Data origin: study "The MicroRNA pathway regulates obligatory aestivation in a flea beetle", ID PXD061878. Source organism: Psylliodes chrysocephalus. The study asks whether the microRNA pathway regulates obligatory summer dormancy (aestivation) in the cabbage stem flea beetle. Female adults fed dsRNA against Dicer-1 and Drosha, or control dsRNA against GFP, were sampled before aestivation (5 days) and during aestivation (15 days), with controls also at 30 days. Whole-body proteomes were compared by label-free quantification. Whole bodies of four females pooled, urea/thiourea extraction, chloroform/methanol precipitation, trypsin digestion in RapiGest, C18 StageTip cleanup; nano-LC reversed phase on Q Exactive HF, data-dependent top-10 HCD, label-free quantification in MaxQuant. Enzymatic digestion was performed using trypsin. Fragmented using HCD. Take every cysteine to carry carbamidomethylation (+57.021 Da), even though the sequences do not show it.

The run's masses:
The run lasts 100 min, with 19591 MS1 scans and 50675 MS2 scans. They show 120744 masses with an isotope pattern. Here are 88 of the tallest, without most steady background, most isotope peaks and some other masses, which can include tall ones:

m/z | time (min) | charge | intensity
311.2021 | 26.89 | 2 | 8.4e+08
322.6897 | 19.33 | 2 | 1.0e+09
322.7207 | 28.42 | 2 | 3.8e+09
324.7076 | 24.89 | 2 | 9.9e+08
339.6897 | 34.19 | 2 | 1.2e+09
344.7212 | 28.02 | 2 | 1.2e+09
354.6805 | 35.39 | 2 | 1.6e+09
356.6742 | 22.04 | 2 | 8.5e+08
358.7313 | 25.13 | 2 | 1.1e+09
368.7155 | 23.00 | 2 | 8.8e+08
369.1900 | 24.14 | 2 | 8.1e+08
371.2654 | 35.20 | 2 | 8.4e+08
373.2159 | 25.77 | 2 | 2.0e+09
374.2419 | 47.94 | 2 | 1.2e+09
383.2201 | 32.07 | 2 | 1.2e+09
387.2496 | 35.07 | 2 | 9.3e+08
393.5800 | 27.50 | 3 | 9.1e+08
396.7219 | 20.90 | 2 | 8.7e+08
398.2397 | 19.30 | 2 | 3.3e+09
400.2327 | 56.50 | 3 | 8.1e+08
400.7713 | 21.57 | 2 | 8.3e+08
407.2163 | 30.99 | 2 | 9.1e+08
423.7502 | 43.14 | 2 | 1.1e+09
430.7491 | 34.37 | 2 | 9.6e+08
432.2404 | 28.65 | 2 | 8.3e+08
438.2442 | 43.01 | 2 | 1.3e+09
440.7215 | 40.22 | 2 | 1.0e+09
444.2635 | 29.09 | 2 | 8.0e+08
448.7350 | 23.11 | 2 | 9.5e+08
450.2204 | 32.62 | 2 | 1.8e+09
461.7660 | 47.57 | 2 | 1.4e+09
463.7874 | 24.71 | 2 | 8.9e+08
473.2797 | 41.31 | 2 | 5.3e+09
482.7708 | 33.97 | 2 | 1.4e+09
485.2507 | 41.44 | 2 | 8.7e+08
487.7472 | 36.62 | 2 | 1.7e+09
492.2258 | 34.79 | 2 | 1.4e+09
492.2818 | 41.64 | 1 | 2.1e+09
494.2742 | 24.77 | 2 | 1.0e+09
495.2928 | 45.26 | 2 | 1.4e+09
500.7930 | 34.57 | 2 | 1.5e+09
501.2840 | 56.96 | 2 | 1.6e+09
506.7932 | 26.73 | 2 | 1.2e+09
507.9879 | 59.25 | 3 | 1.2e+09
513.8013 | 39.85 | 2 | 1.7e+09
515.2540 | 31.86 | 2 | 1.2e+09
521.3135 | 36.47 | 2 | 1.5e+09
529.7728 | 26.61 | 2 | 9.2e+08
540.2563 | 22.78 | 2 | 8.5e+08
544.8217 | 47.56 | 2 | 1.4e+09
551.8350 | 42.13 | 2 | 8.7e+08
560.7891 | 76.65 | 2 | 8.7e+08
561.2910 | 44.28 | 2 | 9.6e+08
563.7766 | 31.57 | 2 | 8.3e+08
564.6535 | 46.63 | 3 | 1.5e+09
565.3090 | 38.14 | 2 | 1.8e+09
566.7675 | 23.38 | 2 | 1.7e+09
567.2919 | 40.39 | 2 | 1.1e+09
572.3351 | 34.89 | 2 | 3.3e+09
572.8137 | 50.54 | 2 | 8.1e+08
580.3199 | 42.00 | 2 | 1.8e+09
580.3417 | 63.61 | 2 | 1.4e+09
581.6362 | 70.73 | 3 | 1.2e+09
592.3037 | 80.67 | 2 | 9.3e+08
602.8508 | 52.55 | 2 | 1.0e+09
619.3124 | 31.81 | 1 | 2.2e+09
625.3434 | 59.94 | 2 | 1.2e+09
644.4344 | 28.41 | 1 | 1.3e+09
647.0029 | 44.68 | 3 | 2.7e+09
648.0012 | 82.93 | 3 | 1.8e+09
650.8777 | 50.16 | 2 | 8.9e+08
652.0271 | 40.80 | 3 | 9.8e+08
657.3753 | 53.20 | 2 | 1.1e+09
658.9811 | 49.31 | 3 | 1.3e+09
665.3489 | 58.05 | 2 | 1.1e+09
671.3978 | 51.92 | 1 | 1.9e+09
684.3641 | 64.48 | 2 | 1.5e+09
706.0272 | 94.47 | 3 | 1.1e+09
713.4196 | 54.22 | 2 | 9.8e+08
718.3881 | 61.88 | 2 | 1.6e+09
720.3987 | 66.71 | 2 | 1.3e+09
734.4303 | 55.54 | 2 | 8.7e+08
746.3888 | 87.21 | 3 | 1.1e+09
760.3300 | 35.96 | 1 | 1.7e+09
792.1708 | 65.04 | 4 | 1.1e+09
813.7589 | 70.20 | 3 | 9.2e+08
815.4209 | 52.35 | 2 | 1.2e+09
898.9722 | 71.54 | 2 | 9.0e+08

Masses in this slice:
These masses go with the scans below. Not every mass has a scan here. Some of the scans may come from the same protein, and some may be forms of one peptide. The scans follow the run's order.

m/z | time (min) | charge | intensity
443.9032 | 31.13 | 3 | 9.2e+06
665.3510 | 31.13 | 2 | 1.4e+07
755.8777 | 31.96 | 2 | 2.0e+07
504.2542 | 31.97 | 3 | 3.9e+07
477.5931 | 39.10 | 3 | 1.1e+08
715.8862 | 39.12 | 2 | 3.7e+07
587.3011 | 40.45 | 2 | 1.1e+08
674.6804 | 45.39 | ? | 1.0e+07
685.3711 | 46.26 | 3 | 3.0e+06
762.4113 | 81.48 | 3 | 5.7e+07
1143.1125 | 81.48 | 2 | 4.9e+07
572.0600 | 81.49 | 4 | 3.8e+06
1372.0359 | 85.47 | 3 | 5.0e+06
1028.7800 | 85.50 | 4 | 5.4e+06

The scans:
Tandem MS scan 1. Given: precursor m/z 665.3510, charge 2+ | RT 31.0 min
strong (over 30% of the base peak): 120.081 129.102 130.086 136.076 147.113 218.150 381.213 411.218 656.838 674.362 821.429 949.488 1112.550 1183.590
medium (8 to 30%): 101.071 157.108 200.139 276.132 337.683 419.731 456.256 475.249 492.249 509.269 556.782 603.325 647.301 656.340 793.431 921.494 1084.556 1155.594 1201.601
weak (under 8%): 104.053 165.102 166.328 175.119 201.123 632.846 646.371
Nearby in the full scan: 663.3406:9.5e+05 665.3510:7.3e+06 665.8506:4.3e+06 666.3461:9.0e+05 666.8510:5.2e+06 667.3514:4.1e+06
Leading candidate: RVAEFAFQYAK - 99%
Source protein: Isocitrate dehydrogenase [NAD] subunit, mitochondrial (PSYICH_LOCUS1869, A0A9P0CB02)
Fragment annotation:
mz,ion
101.071,Q immonium
120.081,F immonium
129.102,y1-H2O+
130.086,y1-NH3+
136.076,Y immonium
147.113,y1+
200.139,y2-H2O+
201.123,y2-NH3+
218.150,y2+
276.132,internal-FQ
337.683,b6++
381.213,y3+
411.218,b7++
456.256,b4+
475.249,b8++
492.249,y4-NH3+
509.269,y4+
556.782,b9++
603.325,b5+
646.371,a6+
656.340,y5+
656.838,precursor-NH3++
674.362,b6+
793.431,a7+
821.429,b7+
921.494,a8+
949.488,b8+
1084.556,a9+
1112.550,b9+
1155.594,a10+
1183.590,b10+

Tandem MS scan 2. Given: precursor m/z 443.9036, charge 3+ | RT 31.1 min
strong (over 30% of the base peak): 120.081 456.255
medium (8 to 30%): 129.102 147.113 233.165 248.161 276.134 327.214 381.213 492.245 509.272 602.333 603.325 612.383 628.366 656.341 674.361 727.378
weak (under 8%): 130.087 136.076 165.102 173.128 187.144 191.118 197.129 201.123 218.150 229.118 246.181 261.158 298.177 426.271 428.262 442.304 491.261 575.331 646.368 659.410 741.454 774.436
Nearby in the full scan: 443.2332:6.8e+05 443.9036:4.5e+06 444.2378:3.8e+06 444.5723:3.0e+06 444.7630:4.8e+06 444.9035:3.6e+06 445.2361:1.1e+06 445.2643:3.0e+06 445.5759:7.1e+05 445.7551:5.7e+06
Same neutral mass as scan 1, at another charge and at about the same time. The peaks in common include that scan's b4+, b5+, b6+, y1+, y2+, y3+, y4+ and y5+.
Leading candidate: RVAEFAFQYAK - 99%
Source protein: Isocitrate dehydrogenase [NAD] subunit, mitochondrial (PSYICH_LOCUS1869, A0A9P0CB02)
Fragment annotation:
mz,ion
120.081,b2-NH3++
129.102,y1-H2O+
130.087,y1-NH3+
136.076,Y immonium
147.113,y1+
201.123,y2-NH3+
218.150,y2+
276.134,internal-FQ
327.214,b3+
381.213,y3+
428.262,a4+
456.255,b4+
491.261,y4-H2O+
492.245,y4-NH3+
509.272,y4+
575.331,a5+
603.325,b5+
646.368,a6+
656.341,y5+
674.361,b6+
727.378,y6+

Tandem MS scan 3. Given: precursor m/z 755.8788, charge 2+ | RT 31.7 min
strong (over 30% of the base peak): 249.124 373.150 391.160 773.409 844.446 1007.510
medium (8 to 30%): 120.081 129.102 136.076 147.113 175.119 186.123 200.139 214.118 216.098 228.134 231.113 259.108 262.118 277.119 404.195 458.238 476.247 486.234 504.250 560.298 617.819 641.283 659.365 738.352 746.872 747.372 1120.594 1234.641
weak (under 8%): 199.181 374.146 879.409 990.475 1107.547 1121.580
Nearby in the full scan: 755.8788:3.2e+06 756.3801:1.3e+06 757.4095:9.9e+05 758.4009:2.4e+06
Leading candidate: EFNLYANVRPCK - 99%
Source protein: Isocitrate dehydrogenase [NAD] subunit, mitochondrial (PSYICH_LOCUS1869, A0A9P0CB02)
Fragment annotation:
mz,ion
120.081,F immonium
129.102,y1-H2O+
136.076,Y immonium
147.113,y1+
186.123,internal-NV-CO
200.139,internal-NL-CO
214.118,internal-NV
228.134,internal-NL
249.124,a2+
259.108,b2-H2O+
262.118,internal-FN
277.119,b2+
373.150,b3-H2O+
391.160,b3+
404.195,y3+
476.247,a4+
486.234,b4-H2O+
504.250,b4+
560.298,y4+
617.819,y10++
659.365,y5+
738.352,b6+
746.872,precursor-H2O++
747.372,precursor-NH3++
773.409,y6+
844.446,y7+
990.475,y8-NH3+
1007.510,y8+
1107.547,b9+
1120.594,y9+
1234.641,y10+

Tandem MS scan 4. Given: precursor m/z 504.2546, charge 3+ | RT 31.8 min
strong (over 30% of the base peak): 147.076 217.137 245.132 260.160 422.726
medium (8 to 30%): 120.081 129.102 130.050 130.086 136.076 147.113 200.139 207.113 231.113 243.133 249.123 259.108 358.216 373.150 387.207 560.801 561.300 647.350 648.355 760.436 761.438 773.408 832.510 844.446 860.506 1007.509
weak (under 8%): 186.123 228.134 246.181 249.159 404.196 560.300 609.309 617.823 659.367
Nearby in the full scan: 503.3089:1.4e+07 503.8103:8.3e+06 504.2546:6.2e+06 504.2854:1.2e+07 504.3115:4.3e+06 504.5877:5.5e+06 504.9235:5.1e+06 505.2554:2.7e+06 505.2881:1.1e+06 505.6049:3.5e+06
Same neutral mass as scan 3, in a different charge state and at about the same time. Recurring here: scan 3's y1+, y3+, y4+, y5+, y6+, y7+, y8+ and y10++.
Leading candidate: EFNLYANVRPCK - 99%
Source protein: Isocitrate dehydrogenase [NAD] subunit, mitochondrial (PSYICH_LOCUS1869, A0A9P0CB02)
Fragment annotation:
mz,ion
120.081,F immonium
129.102,y1-H2O+
130.086,y1-NH3+
136.076,Y immonium
147.113,y1+
249.123,a2+
259.108,b2-H2O+
373.150,b3-H2O+
387.207,y6++
404.196,y3+
422.726,y7++
560.300,y4+
560.801,y9++
561.300,y9++ isotope
609.309,y10-NH3++
617.823,y10++
659.367,y5+
773.408,y6+
844.446,y7+
1007.509,y8+

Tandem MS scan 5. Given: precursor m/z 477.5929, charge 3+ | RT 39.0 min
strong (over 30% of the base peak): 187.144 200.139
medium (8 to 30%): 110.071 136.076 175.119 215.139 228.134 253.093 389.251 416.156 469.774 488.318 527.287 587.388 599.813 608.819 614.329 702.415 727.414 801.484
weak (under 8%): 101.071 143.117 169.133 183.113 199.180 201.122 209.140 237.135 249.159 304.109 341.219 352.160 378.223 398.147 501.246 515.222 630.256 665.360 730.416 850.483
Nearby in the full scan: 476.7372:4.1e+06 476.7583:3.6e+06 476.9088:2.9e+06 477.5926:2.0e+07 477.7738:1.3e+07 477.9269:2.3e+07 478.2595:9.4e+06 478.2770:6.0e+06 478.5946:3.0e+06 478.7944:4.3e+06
Leading candidate: TLYDHVDVVTIR - 99%
Source protein: Isocitrate dehydrogenase [NAD] subunit, mitochondrial (PSYICH_LOCUS1869, A0A9P0CB02)
Fragment annotation:
mz,ion
110.071,H immonium
136.076,Y immonium
175.119,y1+
183.113,internal-VT-H2O
187.144,a2+
201.122,internal-VT
209.140,internal-HV-CO
215.139,b2+
237.135,internal-HV
253.093,internal-DH
352.160,internal-DHV
389.251,y3+
416.156,internal-YDH
469.774,y8++
488.318,y4+
515.222,internal-YDHV
527.287,y9++
587.388,y5+
599.813,y10-H2O++
608.819,y10++
665.360,y11++
702.415,y6+
801.484,y7+

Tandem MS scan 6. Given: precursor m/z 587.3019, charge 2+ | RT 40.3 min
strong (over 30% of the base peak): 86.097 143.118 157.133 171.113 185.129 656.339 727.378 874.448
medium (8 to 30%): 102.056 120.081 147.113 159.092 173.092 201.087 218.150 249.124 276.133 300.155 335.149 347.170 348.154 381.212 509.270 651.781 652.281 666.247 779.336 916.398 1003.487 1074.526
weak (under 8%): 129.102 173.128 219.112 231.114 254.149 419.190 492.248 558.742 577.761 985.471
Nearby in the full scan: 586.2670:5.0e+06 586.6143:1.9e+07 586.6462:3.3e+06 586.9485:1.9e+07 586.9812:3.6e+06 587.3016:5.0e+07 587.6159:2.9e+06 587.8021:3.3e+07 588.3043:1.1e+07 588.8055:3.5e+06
Against scan 1, this peptide measures about 156.10 Da lighter. The peaks in common include scan 1's y1+, y2+, y3+, y4+ and y5+. Shifted by that mass: that scan's b4+ to 300.155 (b3+ here).
Leading candidate: VAEFAFQYAK - 99%
Source protein: Isocitrate dehydrogenase [NAD] subunit, mitochondrial (PSYICH_LOCUS1869, A0A9P0CB02)
Fragment annotation:
mz,ion
102.056,E immonium
120.081,F immonium
129.102,y1-H2O+
143.118,a2+
147.113,y1+
171.113,b2+
173.092,internal-AE-CO
201.087,internal-AE
218.150,y2+
219.112,internal-FA
276.133,internal-FQ
300.155,b3+
347.170,internal-AFQ
348.154,internal-AEF
381.212,y3+
419.190,internal-AEFA
492.248,y4-NH3+
509.270,y4+
656.339,y5+
727.378,y6+
874.448,y7+
985.471,y8-H2O+
1003.487,y8+
1074.526,y9+

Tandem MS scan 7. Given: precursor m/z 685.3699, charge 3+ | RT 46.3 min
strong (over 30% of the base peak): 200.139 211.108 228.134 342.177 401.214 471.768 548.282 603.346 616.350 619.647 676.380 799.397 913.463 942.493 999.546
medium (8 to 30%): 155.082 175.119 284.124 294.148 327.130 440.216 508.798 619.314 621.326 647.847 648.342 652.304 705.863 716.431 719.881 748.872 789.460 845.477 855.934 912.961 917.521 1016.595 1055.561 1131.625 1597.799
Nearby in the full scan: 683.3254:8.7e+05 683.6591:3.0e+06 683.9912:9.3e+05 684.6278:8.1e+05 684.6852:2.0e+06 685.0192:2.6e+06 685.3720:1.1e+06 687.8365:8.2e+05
Leading candidate: KCTIIPGDGIGPEISAAVQK - 90%
Source protein: Isocitrate dehydrogenase [NAD] subunit, mitochondrial (PSYICH_LOCUS1869, A0A9P0CB02)
Fragment annotation:
mz,ion
228.134,internal-GIG
284.124,internal-GPE
327.130,internal-PGDG
440.216,internal-PGDGI
471.768,y9++
548.282,b11-NH3++
603.346,y6+
616.350,b5+
716.431,y7+
719.881,y15++
845.477,y8+
999.546,y10+
1055.561,b10+

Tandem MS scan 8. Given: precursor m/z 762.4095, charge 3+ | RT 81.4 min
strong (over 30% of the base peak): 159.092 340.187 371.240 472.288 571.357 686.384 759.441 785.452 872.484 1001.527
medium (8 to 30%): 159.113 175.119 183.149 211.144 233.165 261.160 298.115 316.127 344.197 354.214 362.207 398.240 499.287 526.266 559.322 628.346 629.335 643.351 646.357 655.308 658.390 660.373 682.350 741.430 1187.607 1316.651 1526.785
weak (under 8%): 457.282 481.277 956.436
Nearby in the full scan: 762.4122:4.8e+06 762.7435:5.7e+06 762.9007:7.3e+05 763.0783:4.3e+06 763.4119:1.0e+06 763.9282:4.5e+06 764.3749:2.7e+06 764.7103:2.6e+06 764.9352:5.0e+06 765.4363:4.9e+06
Leading candidate: IFTIANVPIEWESVDVTPVR - 99%
Source protein: Isocitrate dehydrogenase [NAD] subunit, mitochondrial (PSYICH_LOCUS1869, A0A9P0CB02)
Fragment annotation:
mz,ion
159.092,W immonium
175.119,y1+
183.149,internal-PI-CO
211.144,internal-PI
233.165,a2+
261.160,b2+
316.127,internal-EW
340.187,internal-PIE
344.197,b3-H2O+
354.214,y3-NH3+
362.207,b3+
371.240,y3+
398.240,internal-IANV
457.282,b4-H2O+
472.288,y4+
526.266,internal-PIEW
571.357,y5+
643.351,b6-NH3+
655.308,internal-PIEWE
660.373,b6+
686.384,y6+
741.430,b7-H2O+
759.441,b7+
785.452,y7+
872.484,y8+
1001.527,y9+
1187.607,y10+
1316.651,y11+
1526.785,y13+

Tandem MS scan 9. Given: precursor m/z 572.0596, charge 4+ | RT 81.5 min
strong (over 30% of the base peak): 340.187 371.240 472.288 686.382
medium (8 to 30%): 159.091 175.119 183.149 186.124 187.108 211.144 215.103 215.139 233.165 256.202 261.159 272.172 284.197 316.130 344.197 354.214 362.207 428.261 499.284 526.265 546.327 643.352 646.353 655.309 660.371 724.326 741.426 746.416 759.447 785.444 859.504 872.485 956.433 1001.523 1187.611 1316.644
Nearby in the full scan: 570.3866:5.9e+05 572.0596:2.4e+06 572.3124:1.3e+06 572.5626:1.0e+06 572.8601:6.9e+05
Same neutral mass as scan 8, in a different charge state and at about the same time. The peaks in common include that scan's y3+, y4+, y6+, y7+, y8+, y9+, y10+ and y11+.
Leading candidate: IFTIANVPIEWESVDVTPVR - 99%
Source protein: Isocitrate dehydrogenase [NAD] subunit, mitochondrial (PSYICH_LOCUS1869, A0A9P0CB02)
Fragment annotation:
mz,ion
159.091,W immonium
175.119,y1+
183.149,internal-PI-CO
186.124,y3++
187.108,internal-SV
211.144,internal-PI
215.103,internal-VD
215.139,internal-TI
233.165,a2+
261.159,b2+
316.130,internal-EW
340.187,internal-PIE
344.197,b3-H2O+
354.214,y3-NH3+
362.207,b3+
371.240,y3+
472.288,y4+
526.265,internal-PIEW
546.327,b5+
643.352,b6-NH3+
655.309,internal-PIEWE
660.371,b6+
686.382,y6+
741.426,b7-H2O+
759.447,b7+
785.444,y7+
872.485,y8+
1001.523,y9+
1187.611,y10+
1316.644,y11+

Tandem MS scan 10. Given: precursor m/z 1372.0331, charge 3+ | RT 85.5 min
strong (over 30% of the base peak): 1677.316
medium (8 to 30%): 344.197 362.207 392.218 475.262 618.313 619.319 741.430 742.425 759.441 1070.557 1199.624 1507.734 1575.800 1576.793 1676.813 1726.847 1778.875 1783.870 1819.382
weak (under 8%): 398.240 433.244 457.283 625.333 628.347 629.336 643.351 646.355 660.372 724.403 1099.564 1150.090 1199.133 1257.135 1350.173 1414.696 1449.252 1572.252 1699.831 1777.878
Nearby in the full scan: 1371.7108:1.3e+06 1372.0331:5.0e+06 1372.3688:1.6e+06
Leading candidate: IFTIANVPIEWESVDVTPVRGPDGMFGIPQ[Deamidated]AAIDSVNR at M+2 - 85%; alternatively none of these - 15%
Source protein: Isocitrate dehydrogenase [NAD] subunit, mitochondrial (PSYICH_LOCUS1869, A0A9P0CB02)
Fragment annotation:
mz,ion
344.197,b3-H2O+
362.207,b3+
398.240,internal-IANV
433.244,internal-FTIA
457.283,b4-H2O+
475.262,y4+
643.351,b6-NH3+
660.372,b6+
741.430,b7-H2O+
742.425,b7-NH3+
759.441,b7+
1099.564,y21++
1150.090,y22++
1199.624,y23++
1257.135,y24++
1350.173,y26++
1414.696,y27++
1507.734,y28++
1572.252,y29++
1576.793,y15+
1677.316,y31++
1726.847,y32++
1783.870,y33++
1819.382,b34++

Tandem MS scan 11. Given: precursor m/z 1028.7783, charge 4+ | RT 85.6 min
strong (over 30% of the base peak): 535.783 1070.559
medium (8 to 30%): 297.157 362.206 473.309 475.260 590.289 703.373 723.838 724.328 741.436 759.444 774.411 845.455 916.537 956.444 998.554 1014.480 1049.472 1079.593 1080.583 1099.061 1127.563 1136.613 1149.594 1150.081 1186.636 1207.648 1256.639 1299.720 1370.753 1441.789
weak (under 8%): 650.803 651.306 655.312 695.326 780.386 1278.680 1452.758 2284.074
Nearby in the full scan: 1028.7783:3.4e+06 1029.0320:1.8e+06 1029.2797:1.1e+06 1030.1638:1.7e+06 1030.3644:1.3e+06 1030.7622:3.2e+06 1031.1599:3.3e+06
Leading candidate: IFTIANVPIEWESVDVTPVRGPDGMFGIPQAAIDSVNR at M+1 - 90%
Source protein: Isocitrate dehydrogenase [NAD] subunit, mitochondrial (PSYICH_LOCUS1869, A0A9P0CB02)
Fragment annotation:
mz,ion
297.157,internal-PQA
362.206,b3+
475.260,y4+
535.783,y10++
590.289,y5+
655.312,internal-PIEWE
703.373,y6+
741.436,b7-H2O+
759.444,b7+
774.411,y7+
845.455,y8+
1070.559,y10+
1099.061,y21++
1149.594,y22++
1256.639,y24++

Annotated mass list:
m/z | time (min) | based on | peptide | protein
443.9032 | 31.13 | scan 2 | RVAEFAFQYAK | Isocitrate dehydrogenase [NAD] subunit, mitochondrial (A0A9P0CB02)
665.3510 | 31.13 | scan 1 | RVAEFAFQYAK | Isocitrate dehydrogenase [NAD] subunit, mitochondrial (A0A9P0CB02)
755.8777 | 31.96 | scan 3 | EFNLYANVRPCK | Isocitrate dehydrogenase [NAD] subunit, mitochondrial (A0A9P0CB02)
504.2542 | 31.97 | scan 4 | EFNLYANVRPCK | Isocitrate dehydrogenase [NAD] subunit, mitochondrial (A0A9P0CB02)
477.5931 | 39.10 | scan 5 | TLYDHVDVVTIR | Isocitrate dehydrogenase [NAD] subunit, mitochondrial (A0A9P0CB02)
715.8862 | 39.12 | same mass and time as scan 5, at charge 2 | TLYDHVDVVTIR | Isocitrate dehydrogenase [NAD] subunit, mitochondrial (A0A9P0CB02)
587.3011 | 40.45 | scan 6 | VAEFAFQYAK | Isocitrate dehydrogenase [NAD] subunit, mitochondrial (A0A9P0CB02)
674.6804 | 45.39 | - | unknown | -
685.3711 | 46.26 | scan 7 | KCTIIPGDGIGPEISAAVQK | Isocitrate dehydrogenase [NAD] subunit, mitochondrial (A0A9P0CB02)
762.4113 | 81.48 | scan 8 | IFTIANVPIEWESVDVTPVR | Isocitrate dehydrogenase [NAD] subunit, mitochondrial (A0A9P0CB02)
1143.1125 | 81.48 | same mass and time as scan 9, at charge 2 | IFTIANVPIEWESVDVTPVR | Isocitrate dehydrogenase [NAD] subunit, mitochondrial (A0A9P0CB02)
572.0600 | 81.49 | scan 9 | IFTIANVPIEWESVDVTPVR | Isocitrate dehydrogenase [NAD] subunit, mitochondrial (A0A9P0CB02)
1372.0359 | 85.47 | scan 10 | IFTIANVPIEWESVDVTPVRGPDGMFGIPQ[Deamidated]AAIDSVNR at M+2 | Isocitrate dehydrogenase [NAD] subunit, mitochondrial (A0A9P0CB02)
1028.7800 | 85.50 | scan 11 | IFTIANVPIEWESVDVTPVRGPDGMFGIPQAAIDSVNR at M+1 | Isocitrate dehydrogenase [NAD] subunit, mitochondrial (A0A9P0CB02)

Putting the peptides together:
- Scans 1, 2, 3, 4, 5, 6, 7, 8, 9, 10 and 11: 7 peptides of Isocitrate dehydrogenase [NAD] subunit, mitochondrial (PSYICH_LOCUS1869, A0A9P0CB02). These scans cover residues 55-112, 139-150, 157-168 and 200-210 of its 386 residues.